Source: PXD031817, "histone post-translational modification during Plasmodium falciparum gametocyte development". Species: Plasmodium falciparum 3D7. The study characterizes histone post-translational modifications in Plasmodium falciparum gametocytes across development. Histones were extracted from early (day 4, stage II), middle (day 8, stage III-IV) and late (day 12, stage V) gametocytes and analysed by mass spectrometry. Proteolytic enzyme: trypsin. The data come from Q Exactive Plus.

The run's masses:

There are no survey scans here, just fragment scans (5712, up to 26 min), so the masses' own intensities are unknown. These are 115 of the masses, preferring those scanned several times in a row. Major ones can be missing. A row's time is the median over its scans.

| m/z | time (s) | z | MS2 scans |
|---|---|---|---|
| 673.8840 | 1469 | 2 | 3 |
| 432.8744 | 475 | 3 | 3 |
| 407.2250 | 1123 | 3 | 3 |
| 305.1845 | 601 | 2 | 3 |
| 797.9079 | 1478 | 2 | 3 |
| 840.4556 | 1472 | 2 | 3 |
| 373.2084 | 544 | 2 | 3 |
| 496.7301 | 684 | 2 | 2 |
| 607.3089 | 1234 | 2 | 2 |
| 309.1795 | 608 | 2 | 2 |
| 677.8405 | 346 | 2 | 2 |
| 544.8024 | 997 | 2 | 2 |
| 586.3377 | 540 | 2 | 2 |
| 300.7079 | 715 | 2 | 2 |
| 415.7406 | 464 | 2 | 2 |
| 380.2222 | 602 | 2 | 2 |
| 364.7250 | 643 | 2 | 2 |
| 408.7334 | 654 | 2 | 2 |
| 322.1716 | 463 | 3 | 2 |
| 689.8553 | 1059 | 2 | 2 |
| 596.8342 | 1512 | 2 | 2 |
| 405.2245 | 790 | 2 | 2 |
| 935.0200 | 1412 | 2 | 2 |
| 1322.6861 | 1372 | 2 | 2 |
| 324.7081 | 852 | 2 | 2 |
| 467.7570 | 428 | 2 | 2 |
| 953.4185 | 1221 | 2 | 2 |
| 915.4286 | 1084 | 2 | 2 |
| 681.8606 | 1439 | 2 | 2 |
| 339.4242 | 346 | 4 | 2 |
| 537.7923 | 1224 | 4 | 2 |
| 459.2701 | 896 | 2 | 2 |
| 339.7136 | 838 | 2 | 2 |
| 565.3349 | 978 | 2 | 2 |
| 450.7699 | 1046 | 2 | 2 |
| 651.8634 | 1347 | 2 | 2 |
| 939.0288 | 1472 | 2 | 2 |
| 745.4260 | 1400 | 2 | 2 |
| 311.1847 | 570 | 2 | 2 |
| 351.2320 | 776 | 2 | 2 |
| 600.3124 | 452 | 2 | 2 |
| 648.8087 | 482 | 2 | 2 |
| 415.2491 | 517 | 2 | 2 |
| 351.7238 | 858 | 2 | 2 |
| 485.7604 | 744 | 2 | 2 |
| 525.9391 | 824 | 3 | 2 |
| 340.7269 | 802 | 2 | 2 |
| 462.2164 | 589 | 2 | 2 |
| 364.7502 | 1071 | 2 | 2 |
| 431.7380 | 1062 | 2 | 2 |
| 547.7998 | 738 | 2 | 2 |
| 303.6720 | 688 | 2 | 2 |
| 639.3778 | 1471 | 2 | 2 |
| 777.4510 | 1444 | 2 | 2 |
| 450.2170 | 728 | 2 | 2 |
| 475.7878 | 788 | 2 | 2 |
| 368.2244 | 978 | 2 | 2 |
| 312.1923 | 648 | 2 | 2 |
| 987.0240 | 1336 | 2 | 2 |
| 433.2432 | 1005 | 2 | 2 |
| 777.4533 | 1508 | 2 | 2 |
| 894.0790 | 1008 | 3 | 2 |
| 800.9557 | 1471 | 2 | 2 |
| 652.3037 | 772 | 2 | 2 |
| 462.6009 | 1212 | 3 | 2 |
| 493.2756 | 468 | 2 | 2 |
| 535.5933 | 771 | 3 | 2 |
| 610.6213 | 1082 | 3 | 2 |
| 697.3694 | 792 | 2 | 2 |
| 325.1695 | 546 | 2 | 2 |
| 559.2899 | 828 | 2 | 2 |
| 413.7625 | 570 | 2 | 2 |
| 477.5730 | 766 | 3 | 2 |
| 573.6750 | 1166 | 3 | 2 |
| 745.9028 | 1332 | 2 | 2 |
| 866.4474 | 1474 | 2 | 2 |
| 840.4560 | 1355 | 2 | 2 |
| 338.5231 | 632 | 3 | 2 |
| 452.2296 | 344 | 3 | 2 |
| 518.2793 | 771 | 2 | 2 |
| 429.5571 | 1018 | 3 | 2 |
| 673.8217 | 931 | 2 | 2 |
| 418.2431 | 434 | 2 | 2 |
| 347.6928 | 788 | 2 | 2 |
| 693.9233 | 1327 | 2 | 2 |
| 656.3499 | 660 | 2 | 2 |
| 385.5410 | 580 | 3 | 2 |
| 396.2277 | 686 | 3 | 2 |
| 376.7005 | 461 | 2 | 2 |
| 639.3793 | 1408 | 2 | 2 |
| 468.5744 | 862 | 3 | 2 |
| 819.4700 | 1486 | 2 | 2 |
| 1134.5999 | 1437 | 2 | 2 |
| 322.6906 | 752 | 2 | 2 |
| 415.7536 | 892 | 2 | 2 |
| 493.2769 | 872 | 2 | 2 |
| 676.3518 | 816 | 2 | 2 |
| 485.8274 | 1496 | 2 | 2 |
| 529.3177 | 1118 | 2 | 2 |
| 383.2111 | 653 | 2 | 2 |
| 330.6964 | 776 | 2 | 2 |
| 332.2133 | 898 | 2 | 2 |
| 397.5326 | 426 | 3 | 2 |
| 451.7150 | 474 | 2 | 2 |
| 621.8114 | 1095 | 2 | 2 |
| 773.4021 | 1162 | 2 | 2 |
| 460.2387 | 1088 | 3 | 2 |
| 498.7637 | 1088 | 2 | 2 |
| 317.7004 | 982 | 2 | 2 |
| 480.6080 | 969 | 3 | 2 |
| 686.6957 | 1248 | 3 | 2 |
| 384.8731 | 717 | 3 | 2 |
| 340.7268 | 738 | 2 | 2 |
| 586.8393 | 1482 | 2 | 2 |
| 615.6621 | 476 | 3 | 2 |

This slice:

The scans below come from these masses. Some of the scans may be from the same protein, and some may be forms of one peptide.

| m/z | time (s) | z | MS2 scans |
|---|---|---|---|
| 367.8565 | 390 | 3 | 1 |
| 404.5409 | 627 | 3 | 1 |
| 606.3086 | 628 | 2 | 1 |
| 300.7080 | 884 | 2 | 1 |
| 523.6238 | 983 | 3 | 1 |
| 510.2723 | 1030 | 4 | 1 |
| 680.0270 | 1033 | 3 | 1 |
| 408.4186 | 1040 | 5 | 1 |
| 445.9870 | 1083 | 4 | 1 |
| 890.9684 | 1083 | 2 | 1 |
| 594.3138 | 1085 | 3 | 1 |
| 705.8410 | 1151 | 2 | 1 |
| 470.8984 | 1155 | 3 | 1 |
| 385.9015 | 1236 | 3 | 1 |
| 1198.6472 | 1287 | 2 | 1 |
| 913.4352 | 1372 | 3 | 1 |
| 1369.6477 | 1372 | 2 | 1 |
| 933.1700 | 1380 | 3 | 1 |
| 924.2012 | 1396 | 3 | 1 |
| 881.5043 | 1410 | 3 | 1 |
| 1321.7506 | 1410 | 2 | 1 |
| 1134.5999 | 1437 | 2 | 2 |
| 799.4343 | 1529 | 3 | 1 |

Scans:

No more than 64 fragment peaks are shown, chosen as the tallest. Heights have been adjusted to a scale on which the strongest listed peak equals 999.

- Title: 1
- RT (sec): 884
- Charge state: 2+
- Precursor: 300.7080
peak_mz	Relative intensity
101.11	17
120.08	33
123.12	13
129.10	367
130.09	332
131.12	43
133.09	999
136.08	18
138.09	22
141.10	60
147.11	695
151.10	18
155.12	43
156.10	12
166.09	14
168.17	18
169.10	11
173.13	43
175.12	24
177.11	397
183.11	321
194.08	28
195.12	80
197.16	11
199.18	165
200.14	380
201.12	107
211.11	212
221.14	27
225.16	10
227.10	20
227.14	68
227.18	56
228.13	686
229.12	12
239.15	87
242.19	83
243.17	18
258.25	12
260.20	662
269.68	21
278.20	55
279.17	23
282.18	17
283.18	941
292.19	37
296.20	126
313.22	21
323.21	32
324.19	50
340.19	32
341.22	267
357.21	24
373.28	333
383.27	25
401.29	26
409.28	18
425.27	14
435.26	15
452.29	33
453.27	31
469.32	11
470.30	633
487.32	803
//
Candidate: not identified

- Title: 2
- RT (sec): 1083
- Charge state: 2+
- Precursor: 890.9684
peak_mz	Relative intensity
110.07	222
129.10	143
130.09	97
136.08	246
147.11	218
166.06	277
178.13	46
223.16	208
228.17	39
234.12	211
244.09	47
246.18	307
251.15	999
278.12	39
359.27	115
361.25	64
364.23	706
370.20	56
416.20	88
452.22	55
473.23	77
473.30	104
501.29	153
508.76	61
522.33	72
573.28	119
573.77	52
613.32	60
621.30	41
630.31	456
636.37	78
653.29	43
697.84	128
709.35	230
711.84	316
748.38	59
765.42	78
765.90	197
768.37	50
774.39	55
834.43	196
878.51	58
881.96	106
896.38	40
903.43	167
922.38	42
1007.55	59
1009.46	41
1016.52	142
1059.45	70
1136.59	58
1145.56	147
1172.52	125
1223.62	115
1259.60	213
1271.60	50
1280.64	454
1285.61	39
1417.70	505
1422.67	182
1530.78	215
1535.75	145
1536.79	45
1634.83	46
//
Candidate: IHLHGSEEIENYIVK 99%
Peak identities: 251.15 (b2) | 364.23 (b3) | 1417.70 (y12) | 630.31 (b11 2+) | 1280.64 (y11) | 711.84 (b12 2+) | 246.18 (y2) | 136.08 (imm. Y) | 709.35 (y12 2+) | 110.07 (imm. H) | 147.11 (y1) | 1530.78 (y13) | 1259.60 (b11) | 223.16 (a2) | 765.90 (y13 2+) | 834.43 (y14 2+) | 1422.67 (b12) | 903.43 (b8) | 501.29 (b4) | 1145.56 (b10) | 1535.75 (b13) | 129.10 (y1-H2O) | 1016.52 (b9) | 573.28 (b10 2+) | 359.27 (y3) | 1223.62 (y10) | 881.96 (precursor-H2O 2+) | 473.30 (a4) | 130.09 (y1-NH3) | 636.37 (y5) | 765.42 (y6) | 522.33 (y4) | 508.76 (b9 2+) | 1007.55 (y8) | 1136.59 (y9) | 452.22 (b8 2+) | 774.39 (b7) | 768.37 (b13 2+) | 244.09 (internal EN) | 1634.83 (b14) | 621.30 (b11-H2O 2+) | 278.12 (internal NY) | 228.17 (y2-H2O)

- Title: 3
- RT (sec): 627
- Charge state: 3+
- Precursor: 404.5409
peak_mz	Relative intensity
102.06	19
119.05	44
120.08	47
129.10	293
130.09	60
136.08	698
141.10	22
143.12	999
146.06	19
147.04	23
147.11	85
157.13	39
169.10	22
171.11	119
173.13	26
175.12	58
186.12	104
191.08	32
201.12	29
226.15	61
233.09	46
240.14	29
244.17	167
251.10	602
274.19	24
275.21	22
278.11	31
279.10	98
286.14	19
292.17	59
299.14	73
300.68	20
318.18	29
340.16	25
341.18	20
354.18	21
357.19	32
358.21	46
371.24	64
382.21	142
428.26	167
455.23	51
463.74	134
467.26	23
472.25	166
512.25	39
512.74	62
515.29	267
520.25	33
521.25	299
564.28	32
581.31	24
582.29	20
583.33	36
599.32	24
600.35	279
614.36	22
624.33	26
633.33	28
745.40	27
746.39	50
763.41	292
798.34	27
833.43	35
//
Candidate: GLDYYKNNPK 99%
Peak identities: 143.12 (a2) | 136.08 (imm. Y) | 251.10 (internal DY-CO) | 521.25 (y8 2+) | 129.10 (y1-H2O) | 763.41 (y6) | 600.35 (y5) | 244.17 (y2) | 472.25 (y4) | 382.21 (y6 2+) | 463.74 (y7 2+) | 171.11 (b2) | 279.10 (internal DY) | 147.11 (y1) | 512.74 (y8-NH3 2+) | 226.15 (y2-H2O) | 130.09 (y1-NH3) | 292.17 (y5-NH3 2+) | 455.23 (y4-NH3) | 746.39 (y6-NH3) | 358.21 (y3) | 512.25 (y8-H2O 2+) | 583.33 (y5-NH3) | 520.25 (internal YKNN) | 357.19 (internal KNN) | 341.18 (y3-NH3) | 300.68 (y5 2+) | 286.14 (b3)
Apparently also in the isolation window: EKNLNVSGPVR, charge 3, m/z 404.90; its peaks: 175.12 (y1) | 274.19 (y2) | 371.24 (y3) | 428.26 (y4) | 515.29 (y5) | 599.32 (b5) | 614.36 (y6)

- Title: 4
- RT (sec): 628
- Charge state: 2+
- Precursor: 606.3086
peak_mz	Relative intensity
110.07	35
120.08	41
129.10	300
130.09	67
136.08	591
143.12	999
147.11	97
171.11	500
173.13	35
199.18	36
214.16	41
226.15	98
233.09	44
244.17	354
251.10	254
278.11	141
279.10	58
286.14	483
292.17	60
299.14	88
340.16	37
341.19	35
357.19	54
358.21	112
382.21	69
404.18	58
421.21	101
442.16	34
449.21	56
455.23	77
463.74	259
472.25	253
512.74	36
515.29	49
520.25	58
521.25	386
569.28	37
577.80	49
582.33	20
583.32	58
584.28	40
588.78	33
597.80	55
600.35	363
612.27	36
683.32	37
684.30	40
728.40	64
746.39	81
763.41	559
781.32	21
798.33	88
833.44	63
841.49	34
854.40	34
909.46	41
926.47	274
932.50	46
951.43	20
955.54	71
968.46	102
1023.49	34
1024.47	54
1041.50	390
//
The same neutral mass as scan 3, at another charge and at about the same time. Shared peaks include that scan's y2, y3, y4, y5, y6, y6 2+, y7 2+ and y8 2+.
Candidate: GLDYYKNNPK 99%
Peak identities: 143.12 (a2) | 136.08 (imm. Y) | 763.41 (y6) | 171.11 (b2) | 286.14 (b3) | 1041.50 (y8) | 521.25 (y8 2+) | 600.35 (y5) | 244.17 (y2) | 129.10 (y1-H2O) | 926.47 (y7) | 463.74 (y7 2+) | 251.10 (internal DY-CO) | 472.25 (y4) | 358.21 (y3) | 968.46 (b8) | 421.21 (a4) | 226.15 (y2-H2O) | 147.11 (y1) | 746.39 (y6-NH3) | 455.23 (y4-NH3) | 382.21 (y6 2+) | 130.09 (y1-NH3) | 292.17 (y5-NH3 2+) | 520.25 (internal YKNN) | 279.10 (internal DY) | 583.32 (y5-NH3) | 449.21 (b4) | 597.80 (precursor-NH3 2+) | 1024.47 (y8-NH3) | 357.19 (internal KNN) | 577.80 (y9 2+) | 909.46 (y7-NH3) | 584.28 (a5) | 569.28 (internal YYKN) | 612.27 (b5) | 512.74 (y8-NH3 2+) | 341.19 (y3-NH3) | 854.40 (b7) | 442.16 (internal DYY) | 1023.49 (y8-H2O) | 951.43 (b8-NH3)

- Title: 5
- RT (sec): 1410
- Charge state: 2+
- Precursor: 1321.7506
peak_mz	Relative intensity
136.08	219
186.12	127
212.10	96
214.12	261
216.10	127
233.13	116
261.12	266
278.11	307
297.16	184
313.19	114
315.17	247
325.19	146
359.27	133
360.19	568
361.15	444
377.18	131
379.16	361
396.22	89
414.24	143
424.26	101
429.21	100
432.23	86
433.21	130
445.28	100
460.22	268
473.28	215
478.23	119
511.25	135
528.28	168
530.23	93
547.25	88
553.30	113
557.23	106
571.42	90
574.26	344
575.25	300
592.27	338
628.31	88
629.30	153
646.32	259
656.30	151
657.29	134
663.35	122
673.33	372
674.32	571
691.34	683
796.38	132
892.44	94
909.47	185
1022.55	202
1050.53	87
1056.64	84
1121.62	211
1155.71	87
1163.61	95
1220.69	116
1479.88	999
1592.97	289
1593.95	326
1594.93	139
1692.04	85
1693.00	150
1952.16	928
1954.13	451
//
Candidate: YNTVNVPYVIPNIVENEILVVLK 99%
Peak identities: 1479.88 (y13) | 1952.16 (y17) | 691.34 (b6) | 674.32 (b6-NH3) | 360.19 (internal VPY) | 361.15 (b3-H2O) | 673.33 (b6-H2O) | 379.16 (b3) | 574.26 (b5-H2O) | 592.27 (b5) | 278.11 (b2) | 575.25 (b5-NH3) | 1592.97 (y14) | 460.22 (b4-H2O) | 261.12 (internal PY) | 214.12 (internal VN) | 315.17 (internal NTV) | 136.08 (imm. Y) | 473.28 (internal PYVI) | 297.16 (internal NTV-H2O) | 325.19 (internal IPN) | 414.24 (internal TVNV) | 359.27 (y3) | 186.12 (internal VN-CO) | 216.10 (internal NT) | 663.35 (a6) | 478.23 (b4) | 233.13 (internal PY-CO) | 313.19 (internal VNV) | 553.30 (internal PNIVE) | 424.26 (internal VIPN) | 429.21 (internal NTVN) | 212.10 (internal PN) | 1163.61 (b10) | 571.42 (y5) | 1050.53 (b9) | 1155.71 (y10) | 1692.04 (y15) | 1056.64 (y9)

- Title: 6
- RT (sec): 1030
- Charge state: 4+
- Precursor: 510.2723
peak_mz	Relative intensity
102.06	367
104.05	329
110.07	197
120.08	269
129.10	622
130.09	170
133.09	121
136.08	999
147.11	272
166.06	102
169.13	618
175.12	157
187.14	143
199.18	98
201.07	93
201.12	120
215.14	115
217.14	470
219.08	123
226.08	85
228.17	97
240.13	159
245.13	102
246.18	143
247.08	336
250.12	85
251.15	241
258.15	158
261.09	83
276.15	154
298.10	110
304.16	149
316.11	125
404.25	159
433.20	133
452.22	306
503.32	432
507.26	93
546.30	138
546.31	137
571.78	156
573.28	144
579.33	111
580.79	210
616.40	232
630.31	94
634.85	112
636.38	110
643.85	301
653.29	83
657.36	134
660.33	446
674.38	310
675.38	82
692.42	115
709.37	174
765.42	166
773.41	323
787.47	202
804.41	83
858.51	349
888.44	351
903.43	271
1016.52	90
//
Against scan 2, the neutral mass is about 257.14 Da heavier. Shared peaks include that scan's b2, b8, b8 2+, b9, b10 2+, b11 2+ and y1. Shifted by that mass: scan 2's y2 to 503.32 (y4 here), y3 to 616.40 (y5 here).
Candidate: IHLHGSEEIENYIVKEK 99%
Peak identities: 136.08 (imm. Y) | 129.10 (y1-H2O) | 503.32 (y4) | 102.06 (imm. E) | 452.22 (b8 2+) | 147.11 (y1) | 903.43 (b8) | 251.15 (b2) | 616.40 (y5) | 110.07 (imm. H) | 130.09 (y1-NH3) | 404.25 (y3) | 258.15 (y2-H2O) | 276.15 (y2) | 573.28 (b10 2+) | 630.31 (b11 2+) | 1016.52 (b9)

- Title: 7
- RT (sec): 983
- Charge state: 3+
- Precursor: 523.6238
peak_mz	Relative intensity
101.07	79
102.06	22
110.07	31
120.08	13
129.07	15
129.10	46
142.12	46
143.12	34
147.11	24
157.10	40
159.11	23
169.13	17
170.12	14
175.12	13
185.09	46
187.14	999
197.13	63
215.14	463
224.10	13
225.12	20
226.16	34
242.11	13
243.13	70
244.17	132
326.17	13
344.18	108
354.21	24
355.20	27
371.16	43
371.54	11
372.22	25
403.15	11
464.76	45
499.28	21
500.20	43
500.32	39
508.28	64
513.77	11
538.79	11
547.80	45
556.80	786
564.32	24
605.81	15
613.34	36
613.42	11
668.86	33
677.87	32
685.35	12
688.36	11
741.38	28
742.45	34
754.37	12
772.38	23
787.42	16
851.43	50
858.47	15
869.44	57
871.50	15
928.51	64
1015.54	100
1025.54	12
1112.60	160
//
Candidate: TIEIPSGEEIKQPK 99%
Peak identities: 187.14 (a2) | 556.80 (y10 2+) | 215.14 (b2) | 1112.60 (y10) | 244.17 (y2) | 344.18 (b3) | 1015.54 (y9) | 101.07 (imm. Q) | 243.13 (internal IE) | 928.51 (y8) | 508.28 (y9 2+) | 197.13 (b2-H2O) | 129.10 (y1-H2O) | 185.09 (internal PS) | 547.80 (y10-H2O 2+) | 464.76 (y8 2+) | 371.16 (internal PSGE) | 500.20 (internal PSGEE) | 157.10 (internal PS-CO) | 500.32 (y4) | 613.34 (y11 2+) | 742.45 (y6) | 226.16 (y2-H2O) | 668.86 (y12-H2O 2+) | 677.87 (y12 2+) | 355.20 (y3-NH3) | 372.22 (y3) | 147.11 (y1) | 354.21 (y3-H2O) | 102.06 (imm. E) | 499.28 (y9-H2O 2+) | 225.12 (internal IE-H2O) | 871.50 (y7) | 224.10 (internal PSG-H2O) | 326.17 (b3-H2O) | 242.11 (internal PSG) | 403.15 (internal SGEE)

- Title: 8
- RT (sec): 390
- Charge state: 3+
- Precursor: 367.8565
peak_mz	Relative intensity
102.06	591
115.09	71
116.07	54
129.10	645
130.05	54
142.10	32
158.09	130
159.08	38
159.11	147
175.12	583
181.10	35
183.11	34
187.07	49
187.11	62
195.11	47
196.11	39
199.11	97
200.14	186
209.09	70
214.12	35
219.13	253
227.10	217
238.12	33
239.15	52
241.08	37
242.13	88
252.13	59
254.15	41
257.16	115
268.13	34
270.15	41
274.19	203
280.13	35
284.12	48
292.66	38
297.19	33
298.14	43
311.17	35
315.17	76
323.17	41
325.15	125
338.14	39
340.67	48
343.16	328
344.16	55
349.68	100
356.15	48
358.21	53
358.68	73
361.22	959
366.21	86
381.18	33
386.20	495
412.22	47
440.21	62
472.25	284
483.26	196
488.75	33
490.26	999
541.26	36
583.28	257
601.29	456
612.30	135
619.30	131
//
Candidate: AKGEPEESVR 99%
Peak identities: 490.26 (y4) | 361.22 (y3) | 102.06 (imm. E) | 175.12 (y1) | 386.20 (b4) | 601.29 (y5-H2O) | 472.25 (y4-H2O) | 227.10 (internal EP) | 274.19 (y2) | 483.26 (b5) | 200.14 (b2) | 159.11 (internal SV-CO) | 612.30 (b6) | 619.30 (y5) | 158.09 (y1-NH3) | 257.16 (b3) | 349.68 (y6-H2O 2+) | 199.11 (internal EP-CO) | 242.13 (b5 2+) | 315.17 (internal KGE) | 358.68 (y6 2+) | 209.09 (internal EP-H2O) | 187.11 (internal SV) | 358.21 (a4) | 239.15 (b3-H2O) | 187.07 (internal GE) | 356.15 (internal EPE) | 284.12 (internal GEP) | 412.22 (internal KGEP) | 298.14 (b6-NH3 2+) | 338.14 (internal EPE-H2O) | 159.08 (internal GE-CO) | 183.11 (b2-NH3)

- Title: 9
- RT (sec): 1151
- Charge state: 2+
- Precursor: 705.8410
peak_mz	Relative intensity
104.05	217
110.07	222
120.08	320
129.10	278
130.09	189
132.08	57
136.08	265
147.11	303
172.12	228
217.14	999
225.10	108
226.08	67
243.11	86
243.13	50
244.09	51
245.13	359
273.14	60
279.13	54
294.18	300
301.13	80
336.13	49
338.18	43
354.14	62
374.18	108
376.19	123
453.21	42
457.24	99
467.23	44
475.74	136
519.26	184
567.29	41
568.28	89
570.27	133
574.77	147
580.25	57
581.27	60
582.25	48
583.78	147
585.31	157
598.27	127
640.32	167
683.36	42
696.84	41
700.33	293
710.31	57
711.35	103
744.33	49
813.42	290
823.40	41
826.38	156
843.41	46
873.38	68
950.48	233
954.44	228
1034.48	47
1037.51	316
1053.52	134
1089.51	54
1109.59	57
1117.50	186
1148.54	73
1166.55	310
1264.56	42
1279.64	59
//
Candidate: MLESHIDQYFK 99%
Peak identities: 217.14 (a2) | 245.13 (b2) | 120.08 (imm. F) | 1037.51 (y8) | 1166.55 (y9) | 147.11 (y1) | 294.18 (y2) | 700.33 (y5) | 813.42 (y6) | 129.10 (y1-H2O) | 136.08 (imm. Y) | 950.48 (y7) | 954.44 (b8) | 110.07 (imm. H) | 104.05 (imm. M) | 130.09 (y1-NH3) | 1117.50 (b9) | 519.26 (y8 2+) | 640.32 (y10 2+) | 585.31 (y4) | 826.38 (b7) | 574.77 (y9-H2O 2+) | 583.78 (y9 2+) | 475.74 (y7 2+) | 570.27 (a5) | 598.27 (b5) | 225.10 (internal SH) | 374.18 (b3) | 711.35 (b6) | 457.24 (y3) | 568.28 (y4-NH3) | 1148.54 (y9-H2O) | 354.14 (internal ESH) | 1279.64 (y10) | 1089.51 (a9) | 244.09 (internal DQ) | 243.13 (internal LE) | 336.13 (internal ESH-H2O) | 467.23 (y7-NH3 2+) | 338.18 (internal SHI) | 453.21 (internal SHID) | 683.36 (a6) | 1264.56 (b10) | 567.29 (y4-H2O) | 696.84 (precursor-H2O 2+)

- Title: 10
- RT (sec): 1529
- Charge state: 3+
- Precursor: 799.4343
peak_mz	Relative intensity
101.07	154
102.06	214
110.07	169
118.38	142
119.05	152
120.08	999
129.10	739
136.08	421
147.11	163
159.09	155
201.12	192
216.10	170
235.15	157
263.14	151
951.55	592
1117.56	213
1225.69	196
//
Candidate: KIIQPEIEITNEELEIEVEK 60%
Peak identities: 129.10 (y1-H2O) | 951.55 (b8) | 102.06 (imm. E) | 1117.56 (y9) | 147.11 (y1) | 101.07 (imm. Q)

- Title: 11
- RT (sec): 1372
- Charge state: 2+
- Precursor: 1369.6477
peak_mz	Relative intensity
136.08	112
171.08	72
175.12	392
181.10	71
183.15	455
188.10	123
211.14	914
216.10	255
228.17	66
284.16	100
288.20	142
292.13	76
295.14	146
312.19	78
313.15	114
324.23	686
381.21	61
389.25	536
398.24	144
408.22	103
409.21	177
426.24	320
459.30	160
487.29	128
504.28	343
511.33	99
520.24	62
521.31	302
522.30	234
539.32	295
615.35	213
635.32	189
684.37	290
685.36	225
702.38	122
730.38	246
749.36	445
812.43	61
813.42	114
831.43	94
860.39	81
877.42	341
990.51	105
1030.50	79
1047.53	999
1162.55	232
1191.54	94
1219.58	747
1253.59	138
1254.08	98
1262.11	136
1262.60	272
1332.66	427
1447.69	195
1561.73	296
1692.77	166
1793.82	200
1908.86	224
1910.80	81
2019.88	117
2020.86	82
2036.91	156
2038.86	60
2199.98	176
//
Candidate: NTPLLYQDTMNDLGDGLQNMDTLR 99%
Peak identities: 1047.53 (y9) | 211.14 (internal PL) | 1219.58 (y11) | 324.23 (internal PLL) | 389.25 (y3) | 183.15 (internal PL-CO) | 749.36 (y6) | 1332.66 (y12) | 175.12 (y1) | 504.28 (y4) | 877.42 (y7) | 426.24 (b4) | 521.31 (b5-H2O) | 1561.73 (y14) | 539.32 (b5) | 684.37 (b6-H2O) | 1262.60 (y22 2+ 13C) | 216.10 (b2) | 730.38 (internal PLLYQD) | 522.30 (b5-NH3) | 1162.55 (y10) | 685.36 (b6-NH3) | 1908.86 (y17) | 615.35 (internal PLLYQ) | 1793.82 (y16) | 1447.69 (y13) | 635.32 (y5) | 409.21 (b4-NH3) | 2199.98 (y19) | 1692.77 (y15) | 2036.91 (y18) | 295.14 (b3-H2O) | 398.24 (a4) | 288.20 (y2) | 1253.59 (y22-NH3 2+) | 1262.11 (y22 2+) | 487.29 (internal PLLY) | 188.10 (a2) | 702.38 (b6) | 2019.88 (y18-NH3) | 813.42 (b7-NH3) | 313.15 (b3) | 136.08 (imm. Y) | 990.51 (y8) | 408.22 (b4-H2O) | 511.33 (a5) | 860.39 (y7-NH3) | 1030.50 (y9-NH3) | 312.19 (internal TPL) | 292.13 (internal YQ) | 812.43 (b7-H2O)

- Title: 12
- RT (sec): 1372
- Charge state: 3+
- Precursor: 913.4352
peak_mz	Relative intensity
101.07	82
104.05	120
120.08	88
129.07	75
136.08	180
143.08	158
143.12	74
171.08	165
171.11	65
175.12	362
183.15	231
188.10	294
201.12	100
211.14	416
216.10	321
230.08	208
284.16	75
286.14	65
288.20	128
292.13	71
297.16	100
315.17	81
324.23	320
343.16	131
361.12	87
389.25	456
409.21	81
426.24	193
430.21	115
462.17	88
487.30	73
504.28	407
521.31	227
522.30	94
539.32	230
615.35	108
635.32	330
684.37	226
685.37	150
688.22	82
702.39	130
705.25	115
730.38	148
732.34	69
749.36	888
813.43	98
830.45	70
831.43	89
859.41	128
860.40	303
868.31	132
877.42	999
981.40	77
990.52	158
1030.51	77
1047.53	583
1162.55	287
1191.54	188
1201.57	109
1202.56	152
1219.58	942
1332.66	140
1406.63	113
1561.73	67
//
The same neutral mass as scan 11, in a different charge state and at about the same time. Recurring here: scan 11's y5, y6, y7, y9, y10, y11, y12 and y14.
Candidate: NTPLLYQDTMNDLGDGLQNMDTLR 99%
Peak identities: 877.42 (y7) | 1219.58 (y11) | 749.36 (y6) | 1047.53 (y9) | 389.25 (y3) | 211.14 (internal PL) | 504.28 (y4) | 175.12 (y1) | 635.32 (y5) | 216.10 (b2) | 324.23 (internal PLL) | 860.40 (y7-NH3) | 188.10 (a2) | 1162.55 (y10) | 183.15 (internal PL-CO) | 539.32 (b5) | 521.31 (b5-H2O) | 684.37 (b6-H2O) | 230.08 (internal ND) | 426.24 (b4) | 136.08 (imm. Y) | 1202.56 (y11-NH3) | 730.38 (internal PLLYQD) | 1332.66 (y12) | 343.16 (internal NDL) | 702.39 (b6) | 288.20 (y2) | 859.41 (y7-H2O) | 104.05 (imm. M) | 430.21 (y7-H2O 2+) | 1406.63 (b12) | 1201.57 (y11-H2O) | 615.35 (internal PLLYQ) | 462.17 (internal DTMN) | 361.12 (internal MND) | 101.07 (imm. Q) | 409.21 (b4-NH3) | 143.12 (internal LG-CO) | 292.13 (internal YQ) | 830.45 (b7) | 732.34 (y6-NH3) | 1561.73 (y14) | 286.14 (internal DLG) | 171.11 (internal LG)

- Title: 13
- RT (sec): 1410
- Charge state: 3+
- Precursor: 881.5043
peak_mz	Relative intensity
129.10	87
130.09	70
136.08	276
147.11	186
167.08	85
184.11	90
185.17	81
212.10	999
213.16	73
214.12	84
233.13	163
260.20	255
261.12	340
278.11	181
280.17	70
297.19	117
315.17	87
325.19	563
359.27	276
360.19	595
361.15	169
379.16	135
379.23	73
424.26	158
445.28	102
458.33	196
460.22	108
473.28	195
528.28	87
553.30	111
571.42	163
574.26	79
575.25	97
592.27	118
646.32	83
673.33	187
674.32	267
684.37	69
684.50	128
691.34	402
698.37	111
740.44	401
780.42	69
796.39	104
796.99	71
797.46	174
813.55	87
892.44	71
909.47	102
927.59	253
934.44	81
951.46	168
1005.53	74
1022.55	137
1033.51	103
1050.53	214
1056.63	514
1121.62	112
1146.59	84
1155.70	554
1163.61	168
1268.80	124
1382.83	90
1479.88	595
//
Same neutral mass as scan 5, in a different charge state and at about the same time. Recurring here: that scan's b6, b9, b10, y3, y5, y9, y10 and y13.
Candidate: YNTVNVPYVIPNIVENEILVVLK 99%
Peak identities: 212.10 (internal PN) | 360.19 (internal VPY) | 1479.88 (y13) | 325.19 (internal IPN) | 1155.70 (y10) | 1056.63 (y9) | 691.34 (b6) | 740.44 (y13 2+) | 261.12 (internal PY) | 136.08 (imm. Y) | 359.27 (y3) | 674.32 (b6-NH3) | 260.20 (y2) | 927.59 (y8) | 1050.53 (b9) | 458.33 (y4) | 473.28 (internal PYVI) | 673.33 (b6-H2O) | 147.11 (y1) | 278.11 (b2) | 361.15 (b3-H2O) | 1163.61 (b10) | 951.46 (b8) | 233.13 (internal PY-CO) | 571.42 (y5) | 424.26 (internal VIPN) | 379.16 (b3) | 684.50 (y6) | 592.27 (b5) | 553.30 (internal PNIVE) | 460.22 (b4-H2O) | 1033.51 (b9-NH3) | 575.25 (b5-NH3) | 1382.83 (y12) | 184.11 (internal PN-CO) | 315.17 (internal NTV) | 813.55 (y7) | 129.10 (y1-H2O) | 214.12 (internal VN) | 1146.59 (b10-NH3) | 185.17 (internal VI-CO) | 574.26 (b5-H2O) | 213.16 (internal VI) | 796.99 (y14 2+) | 130.09 (y1-NH3)

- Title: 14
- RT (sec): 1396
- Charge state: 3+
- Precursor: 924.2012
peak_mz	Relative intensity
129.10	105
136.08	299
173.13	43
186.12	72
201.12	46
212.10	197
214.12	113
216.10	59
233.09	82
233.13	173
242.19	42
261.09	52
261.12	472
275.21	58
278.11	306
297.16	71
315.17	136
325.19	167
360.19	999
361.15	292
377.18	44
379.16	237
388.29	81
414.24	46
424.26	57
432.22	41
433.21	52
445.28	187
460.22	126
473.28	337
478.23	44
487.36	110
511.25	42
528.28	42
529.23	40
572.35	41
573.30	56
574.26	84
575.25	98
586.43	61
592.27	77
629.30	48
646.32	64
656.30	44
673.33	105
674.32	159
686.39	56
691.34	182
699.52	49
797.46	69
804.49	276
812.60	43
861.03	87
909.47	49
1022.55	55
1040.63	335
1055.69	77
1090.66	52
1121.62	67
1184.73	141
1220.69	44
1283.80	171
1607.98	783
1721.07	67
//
Compared with scan 13, the neutral mass is about 128.09 Da heavier. Recurring here: that scan's b2, b3, b5 and b6. Moved by the same mass: that scan's y1 to 275.21 (y2 here), y2 to 388.29 (y3 here), y3 to 487.36 (y4 here), y4 to 586.43 (y5 here), y5 to 699.52 (y6 here).
Candidate: YNTVNVPYVIPNIVENEILVVLKK 99%
Peak identities: 360.19 (internal VPY) | 1607.98 (y14) | 261.12 (internal PY) | 473.28 (internal PYVI) | 1040.63 (y18 2+) | 278.11 (b2) | 136.08 (imm. Y) | 361.15 (b3-H2O) | 804.49 (y14 2+) | 379.16 (b3) | 212.10 (internal PN) | 691.34 (b6) | 233.13 (internal PY-CO) | 1283.80 (y11) | 325.19 (internal IPN) | 674.32 (b6-NH3) | 1184.73 (y10) | 315.17 (internal NTV) | 460.22 (b4-H2O) | 214.12 (internal VN) | 487.36 (y4) | 129.10 (y1-H2O) | 673.33 (b6-H2O) | 575.25 (b5-NH3) | 861.03 (y15 2+) | 574.26 (b5-H2O) | 388.29 (y3) | 1055.69 (y9) | 592.27 (b5) | 186.12 (internal VN-CO) | 297.16 (internal NTV-H2O) | 1721.07 (y15) | 586.43 (y5) | 216.10 (internal NT) | 275.21 (y2) | 424.26 (internal VIPN) | 261.09 (b2-NH3) | 699.52 (y6) | 201.12 (internal TV) | 414.24 (internal TVNV) | 478.23 (b4) | 173.13 (internal TV-CO) | 812.60 (y7) | 242.19 (internal LK)

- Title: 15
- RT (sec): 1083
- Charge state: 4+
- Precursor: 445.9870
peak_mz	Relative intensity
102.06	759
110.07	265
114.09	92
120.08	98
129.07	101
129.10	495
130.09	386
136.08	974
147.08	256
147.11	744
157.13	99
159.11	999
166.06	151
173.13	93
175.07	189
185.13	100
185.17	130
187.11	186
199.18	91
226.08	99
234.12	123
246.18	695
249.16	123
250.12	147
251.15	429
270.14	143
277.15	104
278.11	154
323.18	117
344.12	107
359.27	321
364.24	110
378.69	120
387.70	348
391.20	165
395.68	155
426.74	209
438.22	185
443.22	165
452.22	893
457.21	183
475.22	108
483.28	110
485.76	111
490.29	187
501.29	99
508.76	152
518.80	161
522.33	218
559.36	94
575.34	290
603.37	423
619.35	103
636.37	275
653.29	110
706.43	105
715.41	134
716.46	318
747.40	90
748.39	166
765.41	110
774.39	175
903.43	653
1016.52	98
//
The same neutral mass as scan 2, at another charge and at about the same time. Shared peaks include scan 2's b9, b9 2+, y1, y2, y3, y4, y5 and y6.
Candidate: IHLHGSEEIENYIVK 99%
Peak identities: 136.08 (imm. Y) | 452.22 (b8 2+) | 102.06 (imm. E) | 147.11 (y1) | 246.18 (y2) | 903.43 (b8) | 129.10 (y1-H2O) | 251.15 (b2) | 130.09 (y1-NH3) | 387.70 (b7 2+) | 359.27 (y3) | 636.37 (y5) | 110.07 (imm. H) | 522.33 (y4) | 774.39 (b7) | 748.39 (y6-NH3) | 443.22 (b8-H2O 2+) | 391.20 (internal NYI) | 278.11 (internal NY) | 508.76 (b9 2+) | 250.12 (internal NY-CO) | 249.16 (internal YI-CO) | 378.69 (b7-H2O 2+) | 323.18 (b6 2+) | 483.28 (b4-H2O) | 364.24 (b3) | 765.41 (y6) | 277.15 (internal YI) | 619.35 (y5-NH3) | 501.29 (b4) | 1016.52 (b9) | 747.40 (y6-H2O)

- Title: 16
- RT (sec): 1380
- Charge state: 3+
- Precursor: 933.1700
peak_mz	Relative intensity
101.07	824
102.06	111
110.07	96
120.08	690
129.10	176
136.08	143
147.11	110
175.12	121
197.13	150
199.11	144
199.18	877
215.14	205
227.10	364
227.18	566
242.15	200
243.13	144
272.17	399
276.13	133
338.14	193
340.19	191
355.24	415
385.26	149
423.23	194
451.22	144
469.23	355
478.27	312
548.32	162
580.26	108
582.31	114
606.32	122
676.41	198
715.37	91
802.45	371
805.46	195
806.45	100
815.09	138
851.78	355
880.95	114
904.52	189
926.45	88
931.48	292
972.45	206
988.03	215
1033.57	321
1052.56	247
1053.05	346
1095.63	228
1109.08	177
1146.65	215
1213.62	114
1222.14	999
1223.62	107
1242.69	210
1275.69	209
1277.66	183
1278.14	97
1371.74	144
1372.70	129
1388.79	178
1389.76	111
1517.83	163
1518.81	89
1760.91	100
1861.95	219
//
Candidate: IIQPEIEITNEELEIEVEKYIPR 99%
Peak identities: 1222.14 (y20 2+) | 199.18 (a2) | 101.07 (imm. Q) | 227.18 (b2) | 355.24 (b3) | 272.17 (y2) | 227.10 (internal PE) | 469.23 (internal PEIE) | 1033.57 (y8) | 931.48 (y15 2+) | 1052.56 (y17 2+) | 1861.95 (y15) | 1146.65 (y9) | 988.03 (y16 2+) | 1275.69 (y10) | 215.14 (internal IT) | 242.15 (internal IQ) | 676.41 (y5) | 805.46 (y6) | 340.19 (internal PEI) | 904.52 (y7) | 1277.66 (y21-NH3 2+) | 1388.79 (y11) | 1109.08 (y18 2+) | 1517.83 (y12) | 548.32 (y4) | 197.13 (internal IT-H2O) | 385.26 (y3) | 243.13 (internal EI) | 1371.74 (y11-NH3) | 199.11 (internal PE-CO) | 136.08 (imm. Y) | 815.09 (y20 3+) | 175.12 (y1) | 582.31 (internal PEIEI) | 880.95 (y14 2+) | 1213.62 (y20-NH3 2+) | 102.06 (imm. E) | 1760.91 (y14)

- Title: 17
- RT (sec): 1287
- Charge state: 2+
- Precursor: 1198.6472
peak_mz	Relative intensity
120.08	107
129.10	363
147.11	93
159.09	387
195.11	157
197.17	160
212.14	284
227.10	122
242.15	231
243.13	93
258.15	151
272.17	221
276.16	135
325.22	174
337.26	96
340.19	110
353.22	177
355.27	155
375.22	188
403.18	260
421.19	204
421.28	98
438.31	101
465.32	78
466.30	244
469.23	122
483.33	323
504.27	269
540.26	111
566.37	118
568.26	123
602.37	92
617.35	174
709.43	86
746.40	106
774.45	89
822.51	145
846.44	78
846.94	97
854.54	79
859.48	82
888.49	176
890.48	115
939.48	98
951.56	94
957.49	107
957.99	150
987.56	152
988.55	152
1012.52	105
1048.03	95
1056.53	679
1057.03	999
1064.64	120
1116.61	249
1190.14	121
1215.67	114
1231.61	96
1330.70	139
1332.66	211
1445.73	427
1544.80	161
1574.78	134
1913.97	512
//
Candidate: KIIQPEIEITNEELEIEVEK 99%
Peak identities: 1913.97 (y16) | 1445.73 (y12) | 129.10 (y1-H2O) | 483.33 (b4) | 504.27 (y4) | 466.30 (b4-NH3) | 1332.66 (y11) | 375.22 (y3) | 617.35 (y5) | 355.27 (b3) | 258.15 (y2-H2O) | 957.99 (y16 2+ 13C) | 822.51 (b7) | 276.16 (y2) | 1574.78 (y13) | 469.23 (internal PEIE) | 1190.14 (precursor-NH3 2+) | 1064.64 (b9) | 890.48 (b15 2+) | 340.19 (internal PEI) | 957.49 (y16 2+) | 746.40 (y6) | 1012.52 (y17-H2O 2+) | 1231.61 (y10) | 337.26 (b3-H2O) | 951.56 (b8) | 147.11 (y1) | 709.43 (b6) | 859.48 (y7) | 465.32 (b4-H2O)

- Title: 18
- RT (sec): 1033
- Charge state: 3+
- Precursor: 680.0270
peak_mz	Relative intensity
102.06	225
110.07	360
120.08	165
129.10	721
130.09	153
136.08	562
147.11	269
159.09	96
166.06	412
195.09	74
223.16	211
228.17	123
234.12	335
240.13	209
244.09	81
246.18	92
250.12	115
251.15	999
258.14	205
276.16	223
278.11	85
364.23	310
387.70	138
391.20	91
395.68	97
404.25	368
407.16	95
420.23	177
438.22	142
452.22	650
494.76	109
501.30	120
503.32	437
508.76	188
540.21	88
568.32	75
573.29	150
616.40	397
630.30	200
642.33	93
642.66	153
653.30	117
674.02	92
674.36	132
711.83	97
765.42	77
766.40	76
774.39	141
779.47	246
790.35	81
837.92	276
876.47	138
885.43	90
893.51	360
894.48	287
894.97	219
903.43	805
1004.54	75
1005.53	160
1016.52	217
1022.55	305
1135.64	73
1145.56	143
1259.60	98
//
Same neutral mass as scan 6, in a different charge state and at about the same time. Shared peaks include scan 6's b9, b10 2+, b11 2+, y1, y2, y3, y4 and y5.
Candidate: IHLHGSEEIENYIVKEK 99%
Peak identities: 251.15 (b2) | 903.43 (b8) | 129.10 (y1-H2O) | 452.22 (b8 2+) | 136.08 (imm. Y) | 503.32 (y4) | 616.40 (y5) | 404.25 (y3) | 110.07 (imm. H) | 893.51 (y7) | 364.23 (b3) | 1022.55 (y8) | 837.92 (y14 2+) | 147.11 (y1) | 779.47 (y6) | 102.06 (imm. E) | 276.16 (y2) | 1016.52 (b9) | 223.16 (a2) | 258.14 (y2-H2O) | 630.30 (b11 2+) | 508.76 (b9 2+) | 1005.53 (y8-NH3) | 130.09 (y1-NH3) | 642.66 (y16 3+ 13C) | 573.29 (b10 2+) | 1145.56 (b10) | 774.39 (b7) | 387.70 (b7 2+) | 674.36 (precursor-NH3 3+) | 228.17 (internal VK) | 501.30 (b4) | 250.12 (internal NY-CO) | 1259.60 (b11) | 711.83 (b12 2+) | 407.16 (internal ENY) | 642.33 (y16 3+) | 674.02 (precursor-H2O 3+) | 391.20 (internal NYI) | 885.43 (b8-H2O) | 278.11 (internal NY) | 244.09 (internal EN) | 1004.54 (y8-H2O) | 568.32 (y9 2+) | 195.09 (internal HG) | 1135.64 (y9)

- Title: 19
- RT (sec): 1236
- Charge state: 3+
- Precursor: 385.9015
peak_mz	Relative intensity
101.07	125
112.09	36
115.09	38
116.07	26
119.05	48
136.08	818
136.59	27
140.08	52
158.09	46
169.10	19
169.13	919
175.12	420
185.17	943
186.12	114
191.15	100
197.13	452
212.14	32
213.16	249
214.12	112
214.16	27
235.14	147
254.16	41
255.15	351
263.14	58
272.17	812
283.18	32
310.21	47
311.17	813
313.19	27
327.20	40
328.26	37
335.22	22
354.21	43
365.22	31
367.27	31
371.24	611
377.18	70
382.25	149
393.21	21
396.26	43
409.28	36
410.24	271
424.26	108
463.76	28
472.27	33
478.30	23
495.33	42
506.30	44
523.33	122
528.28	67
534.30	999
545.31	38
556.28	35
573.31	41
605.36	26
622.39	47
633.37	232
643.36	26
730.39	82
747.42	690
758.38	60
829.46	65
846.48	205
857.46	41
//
Candidate: LVPVNVYVPR 99%
Peak identities: 534.30 (y4) | 185.17 (a2) | 169.13 (internal VP-CO) | 136.08 (imm. Y) | 311.17 (internal PVN) | 272.17 (y2) | 747.42 (y6) | 371.24 (y3) | 197.13 (internal VP) | 175.12 (y1) | 255.15 (y2-NH3) | 410.24 (internal VPVN) | 213.16 (b2) | 633.37 (y5) | 846.48 (y7) | 235.14 (internal VY-CO) | 523.33 (b5) | 186.12 (y3 2+) | 214.12 (internal VN) | 730.39 (y6-NH3) | 377.18 (internal NVY) | 829.46 (y7-NH3) | 263.14 (internal VY) | 310.21 (b3) | 622.39 (b6) | 158.09 (y1-NH3) | 506.30 (b5-NH3) | 354.21 (y3-NH3) | 495.33 (a5) | 254.16 (y2-H2O) | 573.31 (internal PVNVY) | 409.28 (b4) | 112.09 (imm. R-NH3) | 472.27 (y8 2+) | 463.76 (y8-NH3 2+) | 313.19 (internal VNV) | 136.59 (y2 2+) | 605.36 (b6-NH3)

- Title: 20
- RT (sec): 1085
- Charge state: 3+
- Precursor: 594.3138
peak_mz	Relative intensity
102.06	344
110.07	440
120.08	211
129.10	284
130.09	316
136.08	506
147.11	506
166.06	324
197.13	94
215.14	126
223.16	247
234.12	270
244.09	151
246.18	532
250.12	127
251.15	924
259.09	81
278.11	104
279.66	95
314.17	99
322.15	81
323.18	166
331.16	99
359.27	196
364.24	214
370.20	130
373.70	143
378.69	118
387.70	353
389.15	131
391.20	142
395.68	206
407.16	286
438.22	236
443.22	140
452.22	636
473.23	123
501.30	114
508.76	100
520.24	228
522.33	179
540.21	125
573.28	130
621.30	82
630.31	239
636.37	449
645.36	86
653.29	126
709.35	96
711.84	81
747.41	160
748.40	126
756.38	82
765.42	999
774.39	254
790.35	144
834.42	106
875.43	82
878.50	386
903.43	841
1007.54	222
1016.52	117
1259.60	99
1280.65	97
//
Same neutral mass as scan 15, in a different charge state and at about the same time. Recurring here: scan 15's b9, b9 2+, y1, y2, y3, y4, y5 and y6.
Candidate: IHLHGSEEIENYIVK 99%
Peak identities: 765.42 (y6) | 251.15 (b2) | 903.43 (b8) | 452.22 (b8 2+) | 246.18 (y2) | 136.08 (imm. Y) | 147.11 (y1) | 636.37 (y5) | 110.07 (imm. H) | 878.50 (y7) | 387.70 (b7 2+) | 102.06 (imm. E) | 130.09 (y1-NH3) | 407.16 (internal ENY) | 129.10 (y1-H2O) | 774.39 (b7) | 223.16 (a2) | 630.31 (b11 2+) | 520.24 (internal IENY) | 1007.54 (y8) | 364.24 (b3) | 359.27 (y3) | 522.33 (y4) | 323.18 (b6 2+) | 747.41 (y6-H2O) | 244.09 (internal EN) | 391.20 (internal NYI) | 443.22 (b8-H2O 2+) | 389.15 (internal ENY-H2O) | 573.28 (b10 2+) | 250.12 (internal NY-CO) | 748.40 (y6-NH3) | 378.69 (b7-H2O 2+) | 1016.52 (b9) | 501.30 (b4) | 834.42 (y14 2+) | 278.11 (internal NY) | 508.76 (b9 2+) | 314.17 (b6-H2O 2+) | 1259.60 (b11) | 1280.65 (y11) | 709.35 (y12 2+) | 279.66 (b5 2+) | 621.30 (b11-H2O 2+) | 756.38 (b7-H2O) | 711.84 (b12 2+) | 259.09 (internal EE)

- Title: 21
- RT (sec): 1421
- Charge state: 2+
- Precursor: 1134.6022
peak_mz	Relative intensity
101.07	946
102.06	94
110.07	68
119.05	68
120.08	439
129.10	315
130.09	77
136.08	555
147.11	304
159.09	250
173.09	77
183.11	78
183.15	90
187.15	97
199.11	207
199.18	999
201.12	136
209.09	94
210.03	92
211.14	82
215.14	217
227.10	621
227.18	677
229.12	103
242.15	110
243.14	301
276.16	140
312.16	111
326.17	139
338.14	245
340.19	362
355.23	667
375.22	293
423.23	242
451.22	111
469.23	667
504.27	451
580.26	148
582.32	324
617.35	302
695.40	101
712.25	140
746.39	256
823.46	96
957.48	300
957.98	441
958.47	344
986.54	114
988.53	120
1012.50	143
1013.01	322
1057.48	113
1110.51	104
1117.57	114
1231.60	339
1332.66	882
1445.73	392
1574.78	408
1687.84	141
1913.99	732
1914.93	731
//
Relative to scan 17, this peptide measures about 128.09 Da lighter. The peaks in common include scan 17's y5, y6, y10, y11, y12, y13, y16 and y16 2+. Shifted by that mass: scan 17's b3 to 227.18 (b2 here), b4 to 355.23 (b3 here), b8 to 823.46 (b7 here).
Candidate: IIQPEIEITNEELEIEVEK 99%
Peak identities: 199.18 (a2) | 101.07 (imm. Q) | 1332.66 (y11) | 1913.99 (y16) | 227.18 (b2) | 355.23 (b3) | 469.23 (internal PEIE) | 227.10 (internal PE) | 504.27 (y4) | 957.98 (y16 2+ 13C) | 1574.78 (y13) | 1445.73 (y12) | 340.19 (internal PEI) | 1231.60 (y10) | 582.32 (internal PEIEI) | 1013.01 (y17-NH3 2+) | 129.10 (y1-H2O) | 147.11 (y1) | 617.35 (y5) | 243.14 (internal EI) | 957.48 (y16 2+) | 375.22 (y3) | 746.39 (y6) | 215.14 (internal IT) | 199.11 (internal PE-CO) | 1012.50 (y17-H2O 2+) | 1687.84 (y14) | 276.16 (y2) | 201.12 (internal EV-CO) | 988.53 (y8) | 1117.57 (y9) | 242.15 (internal IQ) | 229.12 (internal EV) | 187.15 (internal IT-CO) | 823.46 (b7) | 209.09 (internal PE-H2O) | 102.06 (imm. E) | 130.09 (y1-NH3)

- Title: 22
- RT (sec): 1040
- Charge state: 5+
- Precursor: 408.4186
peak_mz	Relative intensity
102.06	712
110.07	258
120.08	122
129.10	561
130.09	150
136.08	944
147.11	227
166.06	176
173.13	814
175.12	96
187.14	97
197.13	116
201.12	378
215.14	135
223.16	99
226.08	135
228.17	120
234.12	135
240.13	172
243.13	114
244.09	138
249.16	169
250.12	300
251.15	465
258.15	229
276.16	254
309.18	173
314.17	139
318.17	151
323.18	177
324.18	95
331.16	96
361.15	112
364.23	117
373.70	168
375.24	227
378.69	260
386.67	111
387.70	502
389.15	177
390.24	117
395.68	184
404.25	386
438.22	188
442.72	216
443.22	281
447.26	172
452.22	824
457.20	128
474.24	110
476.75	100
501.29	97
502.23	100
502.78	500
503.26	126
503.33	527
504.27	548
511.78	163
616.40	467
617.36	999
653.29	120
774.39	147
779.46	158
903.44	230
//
Same neutral mass as scan 18, in a different charge state and at about the same time. Shared peaks include scan 18's b7 2+, b8, b8 2+, y1, y2, y3, y5 and y6.
Candidate: IHLHGSEEIENYIVKEK 99%
Peak identities: 136.08 (imm. Y) | 452.22 (b8 2+) | 102.06 (imm. E) | 129.10 (y1-H2O) | 387.70 (b7 2+) | 502.78 (y8-H2O 2+) | 616.40 (y5) | 251.15 (b2) | 404.25 (y3) | 443.22 (b8-H2O 2+) | 378.69 (b7-H2O 2+) | 110.07 (imm. H) | 276.16 (y2) | 903.44 (b8) | 258.15 (y2-H2O) | 147.11 (y1) | 323.18 (b6 2+) | 447.26 (y7 2+) | 511.78 (y8 2+) | 779.46 (y6) | 130.09 (y1-NH3) | 774.39 (b7) | 314.17 (b6-H2O 2+) | 244.09 (internal EN) | 215.14 (internal EI-CO) | 226.08 (internal EN-H2O) | 503.26 (y8-NH3 2+) | 228.17 (internal VK) | 390.24 (y6 2+) | 364.23 (b3) | 243.13 (internal EI) | 223.16 (a2) | 501.29 (b4)

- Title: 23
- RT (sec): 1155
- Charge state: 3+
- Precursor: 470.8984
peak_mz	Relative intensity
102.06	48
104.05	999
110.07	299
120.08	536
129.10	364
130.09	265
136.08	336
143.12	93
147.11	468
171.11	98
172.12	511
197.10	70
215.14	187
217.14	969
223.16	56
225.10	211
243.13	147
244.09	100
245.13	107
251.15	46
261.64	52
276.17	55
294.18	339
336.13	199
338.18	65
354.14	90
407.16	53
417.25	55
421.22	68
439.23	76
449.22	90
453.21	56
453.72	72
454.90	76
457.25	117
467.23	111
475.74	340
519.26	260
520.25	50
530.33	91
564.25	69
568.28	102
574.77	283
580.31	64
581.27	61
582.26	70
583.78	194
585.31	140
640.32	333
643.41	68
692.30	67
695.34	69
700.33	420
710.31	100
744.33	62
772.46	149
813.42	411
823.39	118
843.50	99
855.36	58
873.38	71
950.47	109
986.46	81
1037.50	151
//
The same neutral mass as scan 9, in a different charge state and at about the same time. The peaks in common include that scan's y5, y6, y7, y7 2+, y8, y8 2+, y9 2+ and y10 2+.
Candidate: MLESHIDQYFK 99%
Peak identities: 104.05 (imm. M) | 217.14 (a2) | 120.08 (imm. F) | 147.11 (y1) | 700.33 (y5) | 813.42 (y6) | 129.10 (y1-H2O) | 475.74 (y7 2+) | 294.18 (y2) | 136.08 (imm. Y) | 640.32 (y10 2+) | 110.07 (imm. H) | 574.77 (y9-H2O 2+) | 130.09 (y1-NH3) | 519.26 (y8 2+) | 225.10 (internal SH) | 336.13 (internal ESH-H2O) | 583.78 (y9 2+) | 215.14 (internal LE-CO) | 1037.50 (y8) | 243.13 (internal LE) | 585.31 (y4) | 457.25 (y3) | 467.23 (y7-NH3 2+) | 950.47 (y7) | 245.13 (b2) | 568.28 (y4-NH3) | 244.09 (internal DQ) | 354.14 (internal ESH) | 439.23 (y3-H2O) | 197.10 (internal SH-CO) | 223.16 (internal HI-CO) | 453.21 (internal SHID) | 276.17 (y2-H2O) | 407.16 (internal DQY) | 102.06 (imm. E) | 251.15 (internal HI)
Apparently also in the isolation window: VAELLLER, charge 2, m/z 471.79; its peaks: 171.11 (b2) | 417.25 (y3) | 530.33 (y4) | 643.41 (y5) | 772.46 (y6) | 843.50 (y7)

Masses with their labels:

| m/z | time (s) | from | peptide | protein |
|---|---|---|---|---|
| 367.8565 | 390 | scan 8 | AKGEPEESVR | PhIL1 interacting protein PIP2 (Q8ILF4) |
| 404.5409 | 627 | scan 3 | GLDYYKNNPK | PhIL1 interacting protein PIP2 (Q8ILF4) |
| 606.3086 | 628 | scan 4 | GLDYYKNNPK | PhIL1 interacting protein PIP2 (Q8ILF4) |
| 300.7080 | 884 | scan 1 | unknown | - |
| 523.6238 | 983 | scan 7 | TIEIPSGEEIKQPK | PhIL1 interacting protein PIP2 (Q8ILF4) |
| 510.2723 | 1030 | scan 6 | IHLHGSEEIENYIVKEK | PhIL1 interacting protein PIP2 (Q8ILF4) |
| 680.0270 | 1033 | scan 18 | IHLHGSEEIENYIVKEK | PhIL1 interacting protein PIP2 (Q8ILF4) |
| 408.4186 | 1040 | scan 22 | IHLHGSEEIENYIVKEK | PhIL1 interacting protein PIP2 (Q8ILF4) |
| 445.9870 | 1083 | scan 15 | IHLHGSEEIENYIVK | PhIL1 interacting protein PIP2 (Q8ILF4) |
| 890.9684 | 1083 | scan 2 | IHLHGSEEIENYIVK | PhIL1 interacting protein PIP2 (Q8ILF4) |
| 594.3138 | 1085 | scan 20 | IHLHGSEEIENYIVK | PhIL1 interacting protein PIP2 (Q8ILF4) |
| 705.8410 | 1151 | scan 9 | MLESHIDQYFK | PhIL1 interacting protein PIP2 (Q8ILF4) |
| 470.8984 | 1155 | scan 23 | MLESHIDQYFK | PhIL1 interacting protein PIP2 (Q8ILF4) |
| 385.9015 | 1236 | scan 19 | LVPVNVYVPR | PhIL1 interacting protein PIP2 (Q8ILF4) |
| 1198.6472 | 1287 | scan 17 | KIIQPEIEITNEELEIEVEK | PhIL1 interacting protein PIP2 (Q8ILF4) |
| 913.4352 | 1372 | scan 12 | NTPLLYQDTMNDLGDGLQNMDTLR | PhIL1 interacting protein PIP2 (Q8ILF4) |
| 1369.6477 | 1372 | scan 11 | NTPLLYQDTMNDLGDGLQNMDTLR | PhIL1 interacting protein PIP2 (Q8ILF4) |
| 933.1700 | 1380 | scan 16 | IIQPEIEITNEELEIEVEKYIPR | PhIL1 interacting protein PIP2 (Q8ILF4) |
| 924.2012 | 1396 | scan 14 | YNTVNVPYVIPNIVENEILVVLKK | PhIL1 interacting protein PIP2 (Q8ILF4) |
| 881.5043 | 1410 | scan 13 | YNTVNVPYVIPNIVENEILVVLK | PhIL1 interacting protein PIP2 (Q8ILF4) |
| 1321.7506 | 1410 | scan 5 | YNTVNVPYVIPNIVENEILVVLK | PhIL1 interacting protein PIP2 (Q8ILF4) |
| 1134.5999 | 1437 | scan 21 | IIQPEIEITNEELEIEVEK | PhIL1 interacting protein PIP2 (Q8ILF4) |
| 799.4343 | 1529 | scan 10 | KIIQPEIEITNEELEIEVEK (uncertain) | PhIL1 interacting protein PIP2 (Q8ILF4), if the peptide is right |

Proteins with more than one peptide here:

- Scans 2, 3, 4, 5, 6, 7, 8, 9, 11, 12, 13, 14, 15, 16, 17, 18, 19, 20, 21, 22 and 23: 13 peptides of PhIL1 interacting protein PIP2 (PF3D7_1431100, Q8ILF4). These scans cover residues 10-33, 78-98, 105-121, 173-243 and 251-260 of its 347 residues. Scan 10 may belong here too.